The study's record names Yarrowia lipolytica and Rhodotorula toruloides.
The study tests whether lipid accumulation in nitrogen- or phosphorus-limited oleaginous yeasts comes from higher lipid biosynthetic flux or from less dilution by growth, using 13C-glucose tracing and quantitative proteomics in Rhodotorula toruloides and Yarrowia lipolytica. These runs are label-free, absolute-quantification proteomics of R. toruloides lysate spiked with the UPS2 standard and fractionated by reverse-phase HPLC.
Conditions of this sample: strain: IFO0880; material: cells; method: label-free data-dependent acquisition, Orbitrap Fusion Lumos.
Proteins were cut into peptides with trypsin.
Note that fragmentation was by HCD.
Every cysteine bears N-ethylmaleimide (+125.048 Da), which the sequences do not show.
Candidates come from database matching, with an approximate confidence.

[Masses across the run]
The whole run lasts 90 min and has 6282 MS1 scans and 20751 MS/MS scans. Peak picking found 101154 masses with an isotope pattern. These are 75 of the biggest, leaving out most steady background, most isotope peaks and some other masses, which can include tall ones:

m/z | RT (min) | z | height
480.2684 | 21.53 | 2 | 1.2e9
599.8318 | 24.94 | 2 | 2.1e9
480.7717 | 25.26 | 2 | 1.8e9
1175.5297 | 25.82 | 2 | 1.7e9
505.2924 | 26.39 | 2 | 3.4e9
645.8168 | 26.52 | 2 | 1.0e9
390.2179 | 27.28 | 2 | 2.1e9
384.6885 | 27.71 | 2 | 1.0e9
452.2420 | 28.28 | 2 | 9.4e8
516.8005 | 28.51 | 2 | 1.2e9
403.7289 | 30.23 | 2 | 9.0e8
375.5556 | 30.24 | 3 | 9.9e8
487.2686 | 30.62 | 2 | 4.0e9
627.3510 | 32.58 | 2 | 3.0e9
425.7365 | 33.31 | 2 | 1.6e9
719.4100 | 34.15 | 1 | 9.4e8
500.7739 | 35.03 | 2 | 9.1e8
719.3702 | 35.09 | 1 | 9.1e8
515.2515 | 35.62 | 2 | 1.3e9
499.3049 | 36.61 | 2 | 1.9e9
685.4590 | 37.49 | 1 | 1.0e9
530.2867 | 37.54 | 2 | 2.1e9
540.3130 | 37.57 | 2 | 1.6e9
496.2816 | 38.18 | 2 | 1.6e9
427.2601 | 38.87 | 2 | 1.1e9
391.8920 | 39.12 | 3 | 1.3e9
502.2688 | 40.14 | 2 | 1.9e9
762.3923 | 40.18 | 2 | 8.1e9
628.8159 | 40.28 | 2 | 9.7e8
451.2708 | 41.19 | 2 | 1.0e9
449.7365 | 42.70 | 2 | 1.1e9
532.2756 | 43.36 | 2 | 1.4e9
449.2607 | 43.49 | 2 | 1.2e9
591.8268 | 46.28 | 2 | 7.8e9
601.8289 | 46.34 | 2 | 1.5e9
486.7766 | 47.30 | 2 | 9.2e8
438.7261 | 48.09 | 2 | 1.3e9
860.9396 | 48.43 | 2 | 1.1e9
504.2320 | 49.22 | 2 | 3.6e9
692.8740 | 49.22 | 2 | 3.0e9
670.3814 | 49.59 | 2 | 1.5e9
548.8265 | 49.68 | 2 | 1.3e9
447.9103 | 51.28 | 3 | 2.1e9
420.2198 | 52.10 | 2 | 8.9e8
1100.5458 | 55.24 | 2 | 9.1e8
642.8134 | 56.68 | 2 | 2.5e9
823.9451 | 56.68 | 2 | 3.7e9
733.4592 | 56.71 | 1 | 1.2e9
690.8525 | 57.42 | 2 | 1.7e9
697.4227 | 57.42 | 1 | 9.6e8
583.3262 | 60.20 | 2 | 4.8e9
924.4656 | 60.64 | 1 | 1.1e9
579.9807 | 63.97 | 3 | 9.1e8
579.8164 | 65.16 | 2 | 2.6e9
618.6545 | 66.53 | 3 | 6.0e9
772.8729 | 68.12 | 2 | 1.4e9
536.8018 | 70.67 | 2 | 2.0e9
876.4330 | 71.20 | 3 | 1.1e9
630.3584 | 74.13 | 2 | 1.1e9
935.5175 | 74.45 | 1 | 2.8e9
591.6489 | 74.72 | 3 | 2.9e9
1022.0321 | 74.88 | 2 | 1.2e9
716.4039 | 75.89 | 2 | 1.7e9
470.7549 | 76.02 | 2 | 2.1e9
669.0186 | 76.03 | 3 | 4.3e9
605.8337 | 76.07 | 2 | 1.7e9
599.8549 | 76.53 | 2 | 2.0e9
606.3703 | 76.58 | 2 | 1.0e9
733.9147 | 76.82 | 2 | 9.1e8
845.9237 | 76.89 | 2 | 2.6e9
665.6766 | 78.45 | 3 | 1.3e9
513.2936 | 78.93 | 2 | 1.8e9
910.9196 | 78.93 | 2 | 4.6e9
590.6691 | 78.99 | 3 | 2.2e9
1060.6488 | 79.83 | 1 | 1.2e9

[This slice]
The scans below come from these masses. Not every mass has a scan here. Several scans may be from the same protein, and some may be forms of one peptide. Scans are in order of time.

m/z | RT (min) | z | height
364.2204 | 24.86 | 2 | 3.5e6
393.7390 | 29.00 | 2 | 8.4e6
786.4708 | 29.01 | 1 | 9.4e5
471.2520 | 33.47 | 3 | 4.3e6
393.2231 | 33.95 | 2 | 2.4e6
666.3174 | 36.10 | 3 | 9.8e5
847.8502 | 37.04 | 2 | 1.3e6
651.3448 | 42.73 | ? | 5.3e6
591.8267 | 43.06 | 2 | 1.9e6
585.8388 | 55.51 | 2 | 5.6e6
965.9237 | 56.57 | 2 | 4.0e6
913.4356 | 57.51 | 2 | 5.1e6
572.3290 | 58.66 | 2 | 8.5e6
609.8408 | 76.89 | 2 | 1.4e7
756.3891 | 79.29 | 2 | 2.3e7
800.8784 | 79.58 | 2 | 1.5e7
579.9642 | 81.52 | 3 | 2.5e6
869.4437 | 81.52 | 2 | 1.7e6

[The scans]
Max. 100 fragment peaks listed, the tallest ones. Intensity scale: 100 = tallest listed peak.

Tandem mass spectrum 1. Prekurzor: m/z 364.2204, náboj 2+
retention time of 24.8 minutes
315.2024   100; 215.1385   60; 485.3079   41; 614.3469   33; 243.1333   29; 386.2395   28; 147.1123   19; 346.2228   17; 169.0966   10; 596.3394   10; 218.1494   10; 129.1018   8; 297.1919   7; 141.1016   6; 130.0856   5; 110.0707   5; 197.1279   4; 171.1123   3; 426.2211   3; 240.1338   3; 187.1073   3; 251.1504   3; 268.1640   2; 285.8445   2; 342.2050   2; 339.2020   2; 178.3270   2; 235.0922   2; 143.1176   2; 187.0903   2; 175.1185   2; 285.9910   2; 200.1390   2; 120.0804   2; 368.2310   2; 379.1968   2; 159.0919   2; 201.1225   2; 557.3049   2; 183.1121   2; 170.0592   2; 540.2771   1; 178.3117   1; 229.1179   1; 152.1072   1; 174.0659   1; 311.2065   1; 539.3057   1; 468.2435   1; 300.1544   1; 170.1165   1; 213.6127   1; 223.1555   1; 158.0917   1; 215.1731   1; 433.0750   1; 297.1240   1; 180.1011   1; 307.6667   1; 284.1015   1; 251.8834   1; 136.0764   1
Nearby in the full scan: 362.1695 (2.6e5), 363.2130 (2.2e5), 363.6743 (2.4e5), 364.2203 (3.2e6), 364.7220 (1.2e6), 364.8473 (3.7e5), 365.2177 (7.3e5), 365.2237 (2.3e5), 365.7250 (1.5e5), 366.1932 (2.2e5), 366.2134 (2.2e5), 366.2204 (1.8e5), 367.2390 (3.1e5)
Interpreted peaks: y1-H2O (129.1018), y1-NH3 (130.0856), internal AP-CO (141.1016), internal VA-CO (143.1176), y1 (147.1123), internal AP (169.0966), internal VA (171.1123), y2-H2O (200.1390), y2-NH3 (201.1225), a2 (215.1385), y2 (218.1494), internal EV (229.1179), internal APA (240.1338), b2 (243.1333), internal VAP (268.1640), y3-H2O (297.1919), internal EVA (300.1544), y3 (315.2024), internal VAPA (339.2020), b3 (342.2050), y4-H2O (368.2310), y4 (386.2395), y5 (485.3079), y6-H2O (596.3394), y6 (614.3469)
Best match: LEVAPAK 0.99
Source protein: Symplekin tight junction protein C terminal-domain containing protein (FGENESH: predicted gene_9.101, A0A0K3CGS5)

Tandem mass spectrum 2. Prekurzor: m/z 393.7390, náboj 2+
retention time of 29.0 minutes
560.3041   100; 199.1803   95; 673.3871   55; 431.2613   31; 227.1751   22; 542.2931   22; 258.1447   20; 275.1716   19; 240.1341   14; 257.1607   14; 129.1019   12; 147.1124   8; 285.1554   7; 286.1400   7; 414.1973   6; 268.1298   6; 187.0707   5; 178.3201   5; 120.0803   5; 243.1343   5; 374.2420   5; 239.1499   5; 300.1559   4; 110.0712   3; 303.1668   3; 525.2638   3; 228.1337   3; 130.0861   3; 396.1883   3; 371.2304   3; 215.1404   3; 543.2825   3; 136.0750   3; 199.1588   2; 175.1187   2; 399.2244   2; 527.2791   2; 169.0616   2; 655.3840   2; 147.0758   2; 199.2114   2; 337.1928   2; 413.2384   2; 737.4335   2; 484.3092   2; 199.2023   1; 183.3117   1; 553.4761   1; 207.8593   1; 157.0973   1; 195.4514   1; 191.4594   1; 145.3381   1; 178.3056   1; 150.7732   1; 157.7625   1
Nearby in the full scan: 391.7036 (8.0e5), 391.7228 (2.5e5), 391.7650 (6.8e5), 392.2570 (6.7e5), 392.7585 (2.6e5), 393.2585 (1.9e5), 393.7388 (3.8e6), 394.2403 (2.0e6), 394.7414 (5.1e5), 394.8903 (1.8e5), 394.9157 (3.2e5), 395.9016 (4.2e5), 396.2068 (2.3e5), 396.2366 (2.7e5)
Interpreted peaks: y1-H2O (129.1019), y1-NH3 (130.0861), y1 (147.1124), internal GV (157.0973), internal EG-H2O (169.0616), internal EG (187.0707), a2 (199.1803), internal LE-CO (215.1404), b2 (227.1751), internal VQ (228.1337), internal LE (243.1343), y2-H2O (257.1607), y2-NH3 (258.1447), internal EGV-H2O (268.1298), y2 (275.1716), internal GVQ (285.1554), internal EGV (286.1400), internal LEG (300.1559), y6++ (337.1928), y3 (374.2420), internal LEGV (399.2244), b4 (413.2384), internal EGVQ (414.1973), y4 (431.2613), y5-H2O (542.2931), y5-NH3 (543.2825), y5 (560.3041), y6-H2O (655.3840), y6 (673.3871)
Best match: LLEGVQK 0.99
Source protein: BY PROTMAP: gi|472586991|gb|EMS24490.1| glycerone kinase [Rhodosporidium toruloides NP11] gi|647394824|emb|CDR36058.1| RHTO0S01e13278g1_1 [Rhodosporidium toruloides] (FGENESH: predicted gene_2.317, A0A0K3C9I8)

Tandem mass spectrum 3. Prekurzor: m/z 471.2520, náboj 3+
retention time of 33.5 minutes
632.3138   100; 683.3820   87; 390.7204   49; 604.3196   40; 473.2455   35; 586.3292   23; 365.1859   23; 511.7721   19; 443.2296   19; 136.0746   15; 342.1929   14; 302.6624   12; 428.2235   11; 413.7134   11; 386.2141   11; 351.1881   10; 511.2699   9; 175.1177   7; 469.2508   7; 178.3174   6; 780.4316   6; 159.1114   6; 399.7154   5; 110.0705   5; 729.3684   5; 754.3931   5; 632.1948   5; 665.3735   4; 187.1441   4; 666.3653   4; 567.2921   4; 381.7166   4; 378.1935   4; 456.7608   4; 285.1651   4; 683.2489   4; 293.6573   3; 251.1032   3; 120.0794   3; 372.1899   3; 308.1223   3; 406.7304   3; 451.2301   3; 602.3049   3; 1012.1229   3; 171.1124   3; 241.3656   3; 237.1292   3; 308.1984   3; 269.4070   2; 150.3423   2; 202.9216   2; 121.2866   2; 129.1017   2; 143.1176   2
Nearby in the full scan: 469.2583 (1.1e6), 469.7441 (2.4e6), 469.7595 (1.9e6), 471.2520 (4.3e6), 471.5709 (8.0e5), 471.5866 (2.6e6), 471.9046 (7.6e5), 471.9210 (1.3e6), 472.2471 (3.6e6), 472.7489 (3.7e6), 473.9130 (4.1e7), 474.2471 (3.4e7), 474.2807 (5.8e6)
Interpreted peaks: immonium Y (136.0746), y1 (175.1177), y4++ (237.1292), internal SY (251.1032), b3 (285.1651), internal PPL (308.1984), y6++ (342.1929), b7++ (365.1859), y7-H2O++ (381.7166), y3 (386.2141), y7++ (390.7204), b8++ (413.7134), b5 (469.2508), y4 (473.2455), y5 (586.3292), a6 (604.3196), b6 (632.3138), y6-H2O (665.3735), y6 (683.3820), b7 (729.3684), y7 (780.4316)
Best match: GARPSYPPLSPNR 0.99
Source protein: Proteophosphoglycan ppg4 (AAT19DRAFT_15035, A0A2T0A9L4)

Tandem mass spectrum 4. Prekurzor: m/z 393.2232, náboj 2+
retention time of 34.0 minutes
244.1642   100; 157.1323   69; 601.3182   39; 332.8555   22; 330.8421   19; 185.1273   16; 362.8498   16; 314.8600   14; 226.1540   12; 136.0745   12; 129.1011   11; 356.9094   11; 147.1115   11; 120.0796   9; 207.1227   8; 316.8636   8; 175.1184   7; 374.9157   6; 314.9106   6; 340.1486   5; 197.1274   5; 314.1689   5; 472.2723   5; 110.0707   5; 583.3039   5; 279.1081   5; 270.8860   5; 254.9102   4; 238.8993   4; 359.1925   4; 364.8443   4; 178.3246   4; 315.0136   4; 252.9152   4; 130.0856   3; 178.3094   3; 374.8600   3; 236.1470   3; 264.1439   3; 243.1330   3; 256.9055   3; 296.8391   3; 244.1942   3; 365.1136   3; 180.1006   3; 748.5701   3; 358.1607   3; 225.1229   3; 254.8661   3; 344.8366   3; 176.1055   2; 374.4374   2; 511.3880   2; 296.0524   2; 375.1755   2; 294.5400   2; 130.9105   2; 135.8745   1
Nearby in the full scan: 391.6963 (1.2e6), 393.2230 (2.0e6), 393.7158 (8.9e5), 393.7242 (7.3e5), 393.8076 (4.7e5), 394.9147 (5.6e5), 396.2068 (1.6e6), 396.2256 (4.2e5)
Interpreted peaks: y1-H2O (129.1011), y1-NH3 (130.0856), y1 (147.1115), a2 (157.1323), b2 (185.1273), internal IE-H2O (225.1229), y2-H2O (226.1540), internal IE (243.1330), y2 (244.1642), b3 (314.1689), internal EID-H2O (340.1486), internal EID (358.1607), y3 (359.1925), y4 (472.2723), y5-H2O (583.3039), y5 (601.3182)
Best match: AIEIDPK 0.60 / ALELDPK 0.35
Mass alone cannot separate the I and L versions.
Source protein: Uncharacterized protein (FGENESH: predicted gene_7.525, A0A0K3CF08)

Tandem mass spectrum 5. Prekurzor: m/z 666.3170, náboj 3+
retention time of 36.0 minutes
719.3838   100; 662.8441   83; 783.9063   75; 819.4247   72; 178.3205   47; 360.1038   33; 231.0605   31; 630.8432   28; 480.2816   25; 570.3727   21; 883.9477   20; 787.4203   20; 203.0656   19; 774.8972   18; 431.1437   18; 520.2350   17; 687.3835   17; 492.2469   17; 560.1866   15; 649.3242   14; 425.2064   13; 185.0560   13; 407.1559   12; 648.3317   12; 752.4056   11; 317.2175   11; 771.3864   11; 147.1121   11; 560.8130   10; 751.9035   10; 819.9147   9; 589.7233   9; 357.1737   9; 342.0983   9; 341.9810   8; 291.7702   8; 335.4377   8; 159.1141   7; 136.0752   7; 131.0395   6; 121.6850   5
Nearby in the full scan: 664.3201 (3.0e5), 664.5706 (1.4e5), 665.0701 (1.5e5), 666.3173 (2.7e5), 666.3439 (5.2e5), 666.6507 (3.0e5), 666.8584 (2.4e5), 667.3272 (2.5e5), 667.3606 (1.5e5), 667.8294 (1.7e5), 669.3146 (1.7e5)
Interpreted peaks: y1 (147.1121), a2 (203.0656), b2 (231.0605), b3 (360.1038), b4 (431.1437), b5 (560.1866), y10++ (560.8130), y5 (570.3727), y12-CH4SO++ (630.8432), y12++ (662.8441), y13-CH4SO++ (687.3835), y13++ (719.3838), y14-CH4SO++ (751.9035), y14-CH4SO++ 13C (752.4056), y14-H2O++ (774.8972), y14++ (783.9063), y15-CH4SO++ (787.4203), y15++ (819.4247), y16++ (883.9477)
Best match: DDEAEIGM[+15.9949]GIHNEPGIRK 0.90
Source protein: BY PROTMAP: gi|472586991|gb|EMS24490.1| glycerone kinase [Rhodosporidium toruloides NP11] gi|647394824|emb|CDR36058.1| RHTO0S01e13278g1_1 [Rhodosporidium toruloides] (FGENESH: predicted gene_2.317, A0A0K3C9I8)

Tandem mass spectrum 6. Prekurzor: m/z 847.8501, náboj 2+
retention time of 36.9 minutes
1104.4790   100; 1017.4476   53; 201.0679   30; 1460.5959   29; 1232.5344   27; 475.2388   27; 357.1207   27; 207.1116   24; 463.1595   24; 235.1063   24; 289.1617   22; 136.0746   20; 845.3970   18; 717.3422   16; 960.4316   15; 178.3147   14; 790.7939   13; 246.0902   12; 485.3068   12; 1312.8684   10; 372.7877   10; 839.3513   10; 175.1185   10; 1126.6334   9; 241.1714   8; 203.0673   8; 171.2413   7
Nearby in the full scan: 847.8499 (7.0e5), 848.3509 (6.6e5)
Interpreted peaks: immonium Y (136.0746), y1 (175.1185), a2 (207.1116), b2 (235.1063), y2 (289.1617), internal CQ (357.1207), b3 (463.1595), y3 (475.2388), y5 (717.3422), y6 (845.3970), y7 (960.4316), y8 (1017.4476), y9 (1104.4790), y10 (1232.5344), y11 (1460.5959)
Best match: YACQSGDQNQWNR 0.99
Source protein: Symplekin tight junction protein C terminal-domain containing protein (FGENESH: predicted gene_9.101, A0A0K3CGS5)

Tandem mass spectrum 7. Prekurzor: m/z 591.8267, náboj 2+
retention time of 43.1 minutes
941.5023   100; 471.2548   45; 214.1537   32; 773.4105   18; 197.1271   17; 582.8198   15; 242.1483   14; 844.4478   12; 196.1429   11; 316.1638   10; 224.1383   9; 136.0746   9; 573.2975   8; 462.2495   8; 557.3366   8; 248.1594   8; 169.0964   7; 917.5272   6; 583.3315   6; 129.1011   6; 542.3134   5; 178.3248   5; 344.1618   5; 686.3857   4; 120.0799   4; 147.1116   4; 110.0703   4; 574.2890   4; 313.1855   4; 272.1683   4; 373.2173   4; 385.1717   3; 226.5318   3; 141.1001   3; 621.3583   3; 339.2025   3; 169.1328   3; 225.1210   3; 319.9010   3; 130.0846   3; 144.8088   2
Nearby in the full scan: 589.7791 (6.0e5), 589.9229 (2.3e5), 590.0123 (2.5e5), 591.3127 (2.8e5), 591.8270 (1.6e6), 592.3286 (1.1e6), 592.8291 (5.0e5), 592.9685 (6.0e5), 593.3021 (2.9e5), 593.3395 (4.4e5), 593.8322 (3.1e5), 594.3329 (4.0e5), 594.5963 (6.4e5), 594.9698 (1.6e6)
Interpreted peaks: internal PA-CO (141.1001), internal PA (169.0964), a2 (214.1537), b2-H2O (224.1383), b2-NH3 (225.1210), b2 (242.1483), y2 (272.1683), b3 (339.2025), y3 (373.2173), internal PASE (385.1717), y9-H2O++ (462.2495), y9++ (471.2548), y5 (557.3366), precursor-H2O++ (582.8198), y6 (686.3857), y7 (773.4105), y8 (844.4478), y9 (941.5023)
Best match: QLPASEALTPR 0.99
Source protein: Symplekin tight junction protein C terminal-domain containing protein (FGENESH: predicted gene_9.101, A0A0K3CGS5)

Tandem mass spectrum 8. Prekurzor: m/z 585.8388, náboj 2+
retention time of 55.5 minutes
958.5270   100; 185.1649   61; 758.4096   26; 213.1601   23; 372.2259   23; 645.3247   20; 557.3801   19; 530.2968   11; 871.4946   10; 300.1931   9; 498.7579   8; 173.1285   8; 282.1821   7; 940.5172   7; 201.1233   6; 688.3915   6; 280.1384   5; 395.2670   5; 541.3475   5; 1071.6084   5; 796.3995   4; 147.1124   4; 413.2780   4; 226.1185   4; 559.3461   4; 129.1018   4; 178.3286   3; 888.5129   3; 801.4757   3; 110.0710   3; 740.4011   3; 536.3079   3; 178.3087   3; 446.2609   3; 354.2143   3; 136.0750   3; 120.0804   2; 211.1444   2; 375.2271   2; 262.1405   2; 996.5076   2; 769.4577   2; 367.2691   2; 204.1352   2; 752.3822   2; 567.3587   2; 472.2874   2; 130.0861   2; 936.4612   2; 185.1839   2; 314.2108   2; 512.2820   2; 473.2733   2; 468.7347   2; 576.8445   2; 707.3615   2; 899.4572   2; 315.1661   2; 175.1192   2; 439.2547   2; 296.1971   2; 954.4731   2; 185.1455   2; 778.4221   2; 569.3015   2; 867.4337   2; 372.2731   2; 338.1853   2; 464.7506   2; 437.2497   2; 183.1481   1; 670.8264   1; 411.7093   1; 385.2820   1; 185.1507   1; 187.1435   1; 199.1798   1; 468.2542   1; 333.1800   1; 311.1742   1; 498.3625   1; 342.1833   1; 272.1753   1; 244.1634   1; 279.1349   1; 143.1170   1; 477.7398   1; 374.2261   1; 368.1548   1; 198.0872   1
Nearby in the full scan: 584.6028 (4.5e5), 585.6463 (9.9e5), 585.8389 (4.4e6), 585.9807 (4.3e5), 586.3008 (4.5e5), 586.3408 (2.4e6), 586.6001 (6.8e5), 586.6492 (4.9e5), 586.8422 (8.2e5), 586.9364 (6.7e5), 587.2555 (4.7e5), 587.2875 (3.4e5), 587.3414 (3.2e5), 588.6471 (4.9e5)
Interpreted peaks: y1-H2O (129.1018), y1-NH3 (130.0861), y1 (147.1124), internal IS-CO (173.1285), a2 (185.1649), internal IS (201.1233), b2 (213.1601), internal PQ (226.1185), b3-H2O (282.1821), internal ISL-H2O (296.1971), b3 (300.1931), internal ISL (314.2108), y3-H2O (354.2143), y3 (372.2259), a4 (385.2820), b4-H2O (395.2670), b4 (413.2780), y4 (473.2733), y5-H2O (512.2820), y5 (530.2968), y10++ (536.3079), precursor-H2O++ (576.8445), y6 (645.3247), y7-H2O (740.4011), y7 (758.4096), y8 (871.4946), y9-H2O (940.5172), y9 (958.5270), y10 (1071.6084)
Best match: VISLLDGTPQK 0.99
Source protein: Symplekin tight junction protein C terminal-domain containing protein (FGENESH: predicted gene_9.101, A0A0K3CGS5)

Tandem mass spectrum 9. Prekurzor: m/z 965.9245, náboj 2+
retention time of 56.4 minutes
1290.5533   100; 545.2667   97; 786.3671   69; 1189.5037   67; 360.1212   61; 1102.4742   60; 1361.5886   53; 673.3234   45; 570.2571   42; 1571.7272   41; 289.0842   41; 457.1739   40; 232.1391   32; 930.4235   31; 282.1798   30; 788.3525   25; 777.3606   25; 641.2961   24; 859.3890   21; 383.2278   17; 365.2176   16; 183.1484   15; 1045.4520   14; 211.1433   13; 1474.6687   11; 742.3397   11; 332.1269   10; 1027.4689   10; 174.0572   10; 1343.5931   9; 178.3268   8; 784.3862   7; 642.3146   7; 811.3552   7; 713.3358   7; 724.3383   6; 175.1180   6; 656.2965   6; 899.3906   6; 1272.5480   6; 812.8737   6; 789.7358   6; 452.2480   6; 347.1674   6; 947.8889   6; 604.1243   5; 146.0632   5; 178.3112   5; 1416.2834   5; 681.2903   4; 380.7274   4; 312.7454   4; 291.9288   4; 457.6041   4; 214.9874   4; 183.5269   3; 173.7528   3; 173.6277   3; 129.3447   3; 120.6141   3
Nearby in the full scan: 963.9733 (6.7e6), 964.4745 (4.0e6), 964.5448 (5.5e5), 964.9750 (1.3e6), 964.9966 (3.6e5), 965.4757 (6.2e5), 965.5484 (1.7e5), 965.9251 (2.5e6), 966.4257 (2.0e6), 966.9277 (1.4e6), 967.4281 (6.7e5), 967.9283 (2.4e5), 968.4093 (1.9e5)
Interpreted peaks: a1 (146.0632), b1 (174.0572), y1 (175.1180), internal PL-CO (183.1484), internal PL (211.1433), y2 (232.1391), internal APL (282.1798), b2 (289.0842), a3 (332.1269), y3 (347.1674), b3 (360.1212), internal PLAT (383.2278), b4 (457.1739), y5 (545.2667), b5 (570.2571), b6 (641.2961), y6-NH3 (656.2965), y6 (673.3234), y14++ (681.2903), b7-H2O (724.3383), b7 (742.3397), y16-H2O++ (777.3606), y16++ (786.3671), y7 (788.3525), b8-H2O (811.3552), y17-H2O++ (812.8737), y8 (859.3890), y9 (930.4235), y10 (1045.4520), y11 (1102.4742), y12 (1189.5037), y13-H2O (1272.5480), y13 (1290.5533), y14 (1361.5886), y15 (1474.6687), y16 (1571.7272)
Best match: [+42.0106]-MDAPLATSGDAADQPTDGR 0.99
Source protein: Uncharacterized protein (FGENESH: predicted gene_7.525, A0A0K3CF08)

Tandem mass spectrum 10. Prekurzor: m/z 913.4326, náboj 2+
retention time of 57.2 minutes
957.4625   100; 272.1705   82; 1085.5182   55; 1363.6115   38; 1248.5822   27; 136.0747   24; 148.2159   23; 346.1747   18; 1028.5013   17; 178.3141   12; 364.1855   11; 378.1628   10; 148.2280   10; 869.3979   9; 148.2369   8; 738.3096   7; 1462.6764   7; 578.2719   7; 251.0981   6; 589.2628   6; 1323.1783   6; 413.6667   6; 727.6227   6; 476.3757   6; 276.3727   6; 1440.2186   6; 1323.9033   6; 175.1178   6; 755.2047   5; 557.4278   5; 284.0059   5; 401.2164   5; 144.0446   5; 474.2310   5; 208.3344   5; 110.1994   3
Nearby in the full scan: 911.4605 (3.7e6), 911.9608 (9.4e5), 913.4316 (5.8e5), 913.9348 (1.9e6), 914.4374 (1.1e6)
Interpreted peaks: immonium Y (136.0747), y1 (175.1178), y2 (272.1705), b3-H2O (346.1747), b3 (364.1855), internal YVD (378.1628), y4 (474.2310), b5 (578.2719), y5 (589.2628), b8 (869.3979), y9 (957.4625), y10 (1028.5013), y11 (1085.5182), y12 (1248.5822), y13 (1363.6115), y14 (1462.6764)
Best match: ISYVDYGAPASLDSDPR 0.99
Source protein: Tubulin gamma chain (FGENESH: predicted gene_4.114, A0A0K3CD16)

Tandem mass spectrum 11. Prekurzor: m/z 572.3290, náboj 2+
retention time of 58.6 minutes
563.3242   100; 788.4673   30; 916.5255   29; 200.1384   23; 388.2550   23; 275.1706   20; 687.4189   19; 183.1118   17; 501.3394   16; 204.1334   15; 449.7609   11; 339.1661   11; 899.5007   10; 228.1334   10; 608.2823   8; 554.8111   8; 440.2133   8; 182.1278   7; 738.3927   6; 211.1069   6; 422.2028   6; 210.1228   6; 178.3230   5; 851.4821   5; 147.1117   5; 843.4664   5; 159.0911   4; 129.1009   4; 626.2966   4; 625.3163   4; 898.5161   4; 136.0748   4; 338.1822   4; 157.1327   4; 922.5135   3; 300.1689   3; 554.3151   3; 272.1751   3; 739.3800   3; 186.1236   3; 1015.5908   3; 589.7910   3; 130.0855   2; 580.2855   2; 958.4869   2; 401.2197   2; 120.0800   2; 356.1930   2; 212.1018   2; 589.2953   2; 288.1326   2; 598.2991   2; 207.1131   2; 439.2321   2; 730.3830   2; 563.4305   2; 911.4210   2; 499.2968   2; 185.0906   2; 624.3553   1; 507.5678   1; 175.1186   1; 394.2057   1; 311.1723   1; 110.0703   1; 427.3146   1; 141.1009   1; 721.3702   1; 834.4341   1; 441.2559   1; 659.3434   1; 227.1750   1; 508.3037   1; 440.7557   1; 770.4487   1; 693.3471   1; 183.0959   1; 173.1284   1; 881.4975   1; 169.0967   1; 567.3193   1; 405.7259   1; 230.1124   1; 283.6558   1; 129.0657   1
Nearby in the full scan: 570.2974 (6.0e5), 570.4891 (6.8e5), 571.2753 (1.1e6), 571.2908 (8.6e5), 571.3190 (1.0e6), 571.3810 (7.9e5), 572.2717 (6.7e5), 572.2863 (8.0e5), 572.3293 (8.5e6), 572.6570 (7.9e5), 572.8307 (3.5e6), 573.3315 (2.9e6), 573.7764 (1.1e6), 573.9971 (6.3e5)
Interpreted peaks: internal AG (129.0657), y1-H2O (129.1009), y1-NH3 (130.0855), y1 (147.1117), immonium W (159.0911), y2-H2O (186.1236), a2 (200.1384), y2 (204.1334), b2-H2O (210.1228), b2-NH3 (211.1069), internal QT-H2O (212.1018), internal IL (227.1750), b2 (228.1334), internal QT (230.1124), internal WI-CO (272.1751), y3 (275.1706), internal TW (288.1326), internal WI (300.1689), b3-H2O (338.1822), b3-NH3 (339.1661), b3 (356.1930), y4 (388.2550), internal TWI (401.2197), b4-H2O (439.2321), b4-NH3 (440.2133), y8-H2O++ (449.7609), y9-H2O++ (499.2968), y5 (501.3394), y9++ (508.3037), precursor-H2O++ (563.3242), b5-H2O (625.3163), b5-NH3 (626.2966), y6 (687.4189), b6-H2O (738.3927), b6-NH3 (739.3800), y7-H2O (770.4487), y7 (788.4673), b7-H2O (851.4821), y8-H2O (898.5161), y8-NH3 (899.5007), y8 (916.5255), b8-H2O (922.5135), y9 (1015.5908)
Best match: QVQTWILAGK 0.99
Source protein: Mitotic spindle assembly checkpoint protein MAD2 (Rt10032_c02g0685, A0A511K8I8)

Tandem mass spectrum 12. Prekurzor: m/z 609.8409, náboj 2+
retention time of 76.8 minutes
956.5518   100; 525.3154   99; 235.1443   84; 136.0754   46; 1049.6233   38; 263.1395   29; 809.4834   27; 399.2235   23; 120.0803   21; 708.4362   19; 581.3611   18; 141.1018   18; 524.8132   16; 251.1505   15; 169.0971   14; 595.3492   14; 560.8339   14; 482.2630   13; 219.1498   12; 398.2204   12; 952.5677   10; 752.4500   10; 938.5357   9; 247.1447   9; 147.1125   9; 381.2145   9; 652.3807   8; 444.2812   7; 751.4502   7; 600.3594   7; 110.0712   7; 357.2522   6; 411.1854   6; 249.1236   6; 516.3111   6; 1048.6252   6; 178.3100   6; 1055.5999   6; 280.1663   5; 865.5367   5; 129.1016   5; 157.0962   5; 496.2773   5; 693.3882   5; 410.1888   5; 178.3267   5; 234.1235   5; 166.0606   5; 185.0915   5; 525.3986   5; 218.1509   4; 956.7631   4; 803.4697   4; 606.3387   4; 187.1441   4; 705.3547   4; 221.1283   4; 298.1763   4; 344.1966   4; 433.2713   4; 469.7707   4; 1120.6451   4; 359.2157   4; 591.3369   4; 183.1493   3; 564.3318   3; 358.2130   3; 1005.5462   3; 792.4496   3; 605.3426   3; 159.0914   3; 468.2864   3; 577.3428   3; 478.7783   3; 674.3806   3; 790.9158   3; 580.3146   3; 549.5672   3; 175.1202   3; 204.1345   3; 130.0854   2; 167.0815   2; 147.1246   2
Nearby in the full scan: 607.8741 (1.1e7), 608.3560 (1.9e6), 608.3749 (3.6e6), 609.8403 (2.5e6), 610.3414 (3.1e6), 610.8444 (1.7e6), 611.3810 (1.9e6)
Interpreted peaks: immonium F (120.0803), y1-H2O (129.1016), y1-NH3 (130.0854), immonium Y (136.0754), y1 (147.1125), y2 (218.1509), internal VF-CO (219.1498), internal FT-CO (221.1283), a2 (235.1443), internal VF (247.1447), internal FT (249.1236), b2 (263.1395), y5++ (298.1763), y3 (381.2145), y8-H2O++ (469.7707), y8++ (478.7783), y4 (482.2630), y5-H2O (577.3428), y5 (595.3492), b5-H2O (606.3387), y6 (708.4362), y7-NH3 (792.4496), y7 (809.4834), y8-H2O (938.5357), y8 (956.5518), y9 (1055.5999)
Best match: YVFTILTYAK 0.99
Source protein: Mitotic spindle assembly checkpoint protein MAD2 (Rt10032_c02g0685, A0A511K8I8)

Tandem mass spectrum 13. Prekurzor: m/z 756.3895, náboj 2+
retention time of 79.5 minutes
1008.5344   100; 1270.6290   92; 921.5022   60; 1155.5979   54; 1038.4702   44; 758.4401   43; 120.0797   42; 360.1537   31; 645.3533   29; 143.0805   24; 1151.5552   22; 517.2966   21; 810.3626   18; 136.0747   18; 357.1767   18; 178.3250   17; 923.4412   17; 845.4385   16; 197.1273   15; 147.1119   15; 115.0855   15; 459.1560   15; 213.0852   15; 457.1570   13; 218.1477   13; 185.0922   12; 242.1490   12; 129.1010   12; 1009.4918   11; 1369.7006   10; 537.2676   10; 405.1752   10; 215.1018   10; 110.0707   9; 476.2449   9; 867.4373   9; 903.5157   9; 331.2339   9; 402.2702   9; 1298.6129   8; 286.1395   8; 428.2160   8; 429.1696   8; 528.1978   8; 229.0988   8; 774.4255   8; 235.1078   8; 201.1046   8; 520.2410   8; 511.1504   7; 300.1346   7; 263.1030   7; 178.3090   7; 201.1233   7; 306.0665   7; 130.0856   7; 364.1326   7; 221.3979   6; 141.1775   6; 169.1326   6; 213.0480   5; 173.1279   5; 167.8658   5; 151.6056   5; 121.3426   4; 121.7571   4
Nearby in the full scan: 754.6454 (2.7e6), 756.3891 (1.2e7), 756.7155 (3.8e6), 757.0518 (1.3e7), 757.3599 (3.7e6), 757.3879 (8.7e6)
Interpreted peaks: a2 (115.0855), immonium F (120.0797), y1-H2O (129.1010), y1-NH3 (130.0856), immonium Y (136.0747), b2 (143.0805), y1 (147.1119), y2-NH3 (201.1233), internal VD (215.1018), y2 (218.1477), internal FS (235.1078), b3 (242.1490), internal DF (263.1030), internal AVD (286.1395), y3 (331.2339), b4 (357.1767), y4 (402.2702), internal LQDA (428.2160), y5 (517.2966), internal YLQD (520.2410), y6 (645.3533), y7 (758.4401), y8 (921.5022), y9 (1008.5344), y10 (1155.5979), y11 (1270.6290), y12 (1369.7006)
Best match: AAVDFSYLQDALAK 0.99
Source protein: Translin (AAT19DRAFT_10927, A0A2S9ZYE0)

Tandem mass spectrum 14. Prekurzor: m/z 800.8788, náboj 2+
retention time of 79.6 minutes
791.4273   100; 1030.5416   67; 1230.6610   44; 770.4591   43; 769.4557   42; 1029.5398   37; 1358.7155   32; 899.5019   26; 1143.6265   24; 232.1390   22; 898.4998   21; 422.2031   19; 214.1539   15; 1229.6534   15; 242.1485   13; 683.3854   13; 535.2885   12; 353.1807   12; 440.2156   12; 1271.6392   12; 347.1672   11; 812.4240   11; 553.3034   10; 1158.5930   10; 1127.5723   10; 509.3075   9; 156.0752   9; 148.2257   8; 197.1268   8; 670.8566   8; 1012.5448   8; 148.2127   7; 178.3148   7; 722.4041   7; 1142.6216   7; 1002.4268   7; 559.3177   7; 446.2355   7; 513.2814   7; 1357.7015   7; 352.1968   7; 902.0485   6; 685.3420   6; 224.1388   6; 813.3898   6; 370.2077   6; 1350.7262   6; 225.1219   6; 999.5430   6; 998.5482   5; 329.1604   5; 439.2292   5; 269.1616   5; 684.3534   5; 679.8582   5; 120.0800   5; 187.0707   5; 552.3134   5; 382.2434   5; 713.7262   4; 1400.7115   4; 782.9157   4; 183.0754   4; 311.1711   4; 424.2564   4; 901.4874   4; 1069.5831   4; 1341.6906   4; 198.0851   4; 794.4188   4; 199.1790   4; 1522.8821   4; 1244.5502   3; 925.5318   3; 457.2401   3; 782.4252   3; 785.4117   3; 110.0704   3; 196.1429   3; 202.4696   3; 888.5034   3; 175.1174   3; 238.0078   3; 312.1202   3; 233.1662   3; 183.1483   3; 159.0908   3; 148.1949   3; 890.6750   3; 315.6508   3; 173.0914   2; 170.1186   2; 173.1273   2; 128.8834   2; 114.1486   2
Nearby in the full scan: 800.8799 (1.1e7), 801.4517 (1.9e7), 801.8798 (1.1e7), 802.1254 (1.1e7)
Interpreted peaks: immonium H (110.0704), y1 (156.0752), a2 (173.0914), b2-H2O (183.0754), y2 (269.1616), b3-H2O (312.1202), y3 (382.2434), y4 (513.2814), y6 (683.3854), y7-H2O (794.4188), y7 (812.4240), y8 (925.5318), y9 (1012.5448), y10 (1127.5723), y12 (1271.6392)
Best match: EAEGSDSLEGIMLLH 0.90
Source protein: Tubulin gamma chain (FGENESH: predicted gene_4.114, A0A0K3CD16)

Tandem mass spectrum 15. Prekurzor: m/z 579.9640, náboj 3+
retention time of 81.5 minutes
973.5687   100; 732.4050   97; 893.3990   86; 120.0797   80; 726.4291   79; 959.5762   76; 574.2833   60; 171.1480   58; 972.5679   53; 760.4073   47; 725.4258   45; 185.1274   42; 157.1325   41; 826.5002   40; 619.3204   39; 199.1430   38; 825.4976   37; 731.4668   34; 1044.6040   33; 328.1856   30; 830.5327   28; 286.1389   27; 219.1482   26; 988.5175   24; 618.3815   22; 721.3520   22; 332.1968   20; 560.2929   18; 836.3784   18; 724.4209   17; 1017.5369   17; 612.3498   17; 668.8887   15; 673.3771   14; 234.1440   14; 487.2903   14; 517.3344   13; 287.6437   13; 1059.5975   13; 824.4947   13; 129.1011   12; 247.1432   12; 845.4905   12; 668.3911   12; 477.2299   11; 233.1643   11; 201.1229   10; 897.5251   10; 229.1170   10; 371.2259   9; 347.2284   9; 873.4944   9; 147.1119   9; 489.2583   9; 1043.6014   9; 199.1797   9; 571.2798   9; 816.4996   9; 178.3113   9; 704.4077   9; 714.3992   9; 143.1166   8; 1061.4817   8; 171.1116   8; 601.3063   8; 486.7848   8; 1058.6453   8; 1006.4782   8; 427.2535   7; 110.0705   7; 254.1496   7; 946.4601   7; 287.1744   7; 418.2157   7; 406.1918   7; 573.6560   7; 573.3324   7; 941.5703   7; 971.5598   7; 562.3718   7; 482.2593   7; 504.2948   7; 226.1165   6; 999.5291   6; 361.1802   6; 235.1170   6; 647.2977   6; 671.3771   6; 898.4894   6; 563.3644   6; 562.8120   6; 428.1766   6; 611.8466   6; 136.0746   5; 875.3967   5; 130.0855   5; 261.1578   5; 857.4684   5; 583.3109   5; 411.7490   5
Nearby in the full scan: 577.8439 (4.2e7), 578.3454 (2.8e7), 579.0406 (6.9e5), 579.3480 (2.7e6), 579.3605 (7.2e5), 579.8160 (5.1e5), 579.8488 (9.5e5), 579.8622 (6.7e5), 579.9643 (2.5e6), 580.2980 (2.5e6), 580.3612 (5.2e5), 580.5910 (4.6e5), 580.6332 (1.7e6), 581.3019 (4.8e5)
Interpreted peaks: immonium H (110.0705), immonium F (120.0797), y1-H2O (129.1011), y1-NH3 (130.0855), y1 (147.1119), internal PAG (226.1165), b2 (235.1170), internal PGV (254.1496), internal LGD (286.1389), y6++ (287.6437), internal VLD (328.1856), y7++ (361.1802), y4 (406.1918), internal PAGSD (428.1766), y5 (477.2299), internal PGVLD (482.2593), b5 (504.2948), y11++ (560.2929), y6 (574.2833), b6-H2O (601.3063), b6 (619.3204), a7 (704.4077), b7-H2O (714.3992), y7 (721.3520), b7 (732.4050), y8 (836.3784), b8 (845.4905), y9-H2O (875.3967), y9 (893.3990), b10-H2O (999.5291), y10 (1006.4782), b10 (1017.5369)
Best match: HPGVLDLLGDFPAGSDK 0.99
Source protein: Symplekin tight junction protein C terminal-domain containing protein (FGENESH: predicted gene_9.101, A0A0K3CGS5)

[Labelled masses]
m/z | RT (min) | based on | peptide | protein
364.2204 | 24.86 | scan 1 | LEVAPAK | Symplekin tight junction protein C terminal-domain containing protein (A0A0K3CGS5)
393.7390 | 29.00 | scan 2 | LLEGVQK | BY PROTMAP: gi|472586991|gb|EMS24490.1| glycerone kinase [Rhodosporidium toruloides NP11] gi|647394824|emb|CDR36058.1| RHTO0S01e13278g1_1 [Rhodosporidium toruloides] (A0A0K3C9I8)
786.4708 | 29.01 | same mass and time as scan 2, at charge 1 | LLEGVQK | BY PROTMAP: gi|472586991|gb|EMS24490.1| glycerone kinase [Rhodosporidium toruloides NP11] gi|647394824|emb|CDR36058.1| RHTO0S01e13278g1_1 [Rhodosporidium toruloides] (A0A0K3C9I8)
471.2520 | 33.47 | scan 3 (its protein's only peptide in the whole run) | GARPSYPPLSPNR | Proteophosphoglycan ppg4 (A0A2T0A9L4) (rests on one peptide)
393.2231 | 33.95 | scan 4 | AIEIDPK (I or L uncertain) | Uncharacterized protein (A0A0K3CF08)
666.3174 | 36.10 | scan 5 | DDEAEIGM[+15.9949]GIHNEPGIRK | BY PROTMAP: gi|472586991|gb|EMS24490.1| glycerone kinase [Rhodosporidium toruloides NP11] gi|647394824|emb|CDR36058.1| RHTO0S01e13278g1_1 [Rhodosporidium toruloides] (A0A0K3C9I8)
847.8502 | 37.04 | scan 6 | YACQSGDQNQWNR | Symplekin tight junction protein C terminal-domain containing protein (A0A0K3CGS5)
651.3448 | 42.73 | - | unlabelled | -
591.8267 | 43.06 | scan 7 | QLPASEALTPR | Symplekin tight junction protein C terminal-domain containing protein (A0A0K3CGS5)
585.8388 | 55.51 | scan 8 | VISLLDGTPQK | Symplekin tight junction protein C terminal-domain containing protein (A0A0K3CGS5)
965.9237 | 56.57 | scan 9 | [+42.0106]-MDAPLATSGDAADQPTDGR | Uncharacterized protein (A0A0K3CF08)
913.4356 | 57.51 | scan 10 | ISYVDYGAPASLDSDPR | Tubulin gamma chain (A0A0K3CD16)
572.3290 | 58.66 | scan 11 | QVQTWILAGK | Mitotic spindle assembly checkpoint protein MAD2 (A0A511K8I8)
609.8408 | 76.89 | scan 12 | YVFTILTYAK | Mitotic spindle assembly checkpoint protein MAD2 (A0A511K8I8)
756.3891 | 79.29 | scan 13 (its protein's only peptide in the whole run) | AAVDFSYLQDALAK | Translin (A0A2S9ZYE0) (rests on one peptide)
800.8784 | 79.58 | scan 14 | EAEGSDSLEGIMLLH | Tubulin gamma chain (A0A0K3CD16)
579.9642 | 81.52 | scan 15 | HPGVLDLLGDFPAGSDK | Symplekin tight junction protein C terminal-domain containing protein (A0A0K3CGS5)
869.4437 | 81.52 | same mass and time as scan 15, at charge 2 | HPGVLDLLGDFPAGSDK | Symplekin tight junction protein C terminal-domain containing protein (A0A0K3CGS5)

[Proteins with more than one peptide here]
- Scans 1, 6, 7, 8 and 15: 5 peptides of Symplekin tight junction protein C terminal-domain containing protein (FGENESH: predicted gene_9.101, A0A0K3CGS5). These scans cover residues 82-94, 341-351, 638-644, 750-766 and 822-832 of its 1040 residues.
- Scans 2 and 5: 2 peptides of BY PROTMAP: gi|472586991|gb|EMS24490.1| glycerone kinase [Rhodosporidium toruloides NP11] gi|647394824|emb|CDR36058.1| RHTO0S01e13278g1_1 [Rhodosporidium toruloides] (FGENESH: predicted gene_2.317, A0A0K3C9I8). These scans cover residues 210-227 and 601-607 of its 615 residues.
- Scans 4 and 9: 2 peptides of Uncharacterized protein (FGENESH: predicted gene_7.525, A0A0K3CF08). These scans cover residues 1-19 and 182-188 of its 660 residues.
- Scans 10 and 14: 2 peptides of Tubulin gamma chain (FGENESH: predicted gene_4.114, A0A0K3CD16). These scans cover residues 151-165 and 486-502 of its 505 residues.
- Scans 11 and 12: 2 peptides of Mitotic spindle assembly checkpoint protein MAD2 (Rt10032_c02g0685, A0A511K8I8). These scans cover residues 71-80 and 166-175 of its 224 residues.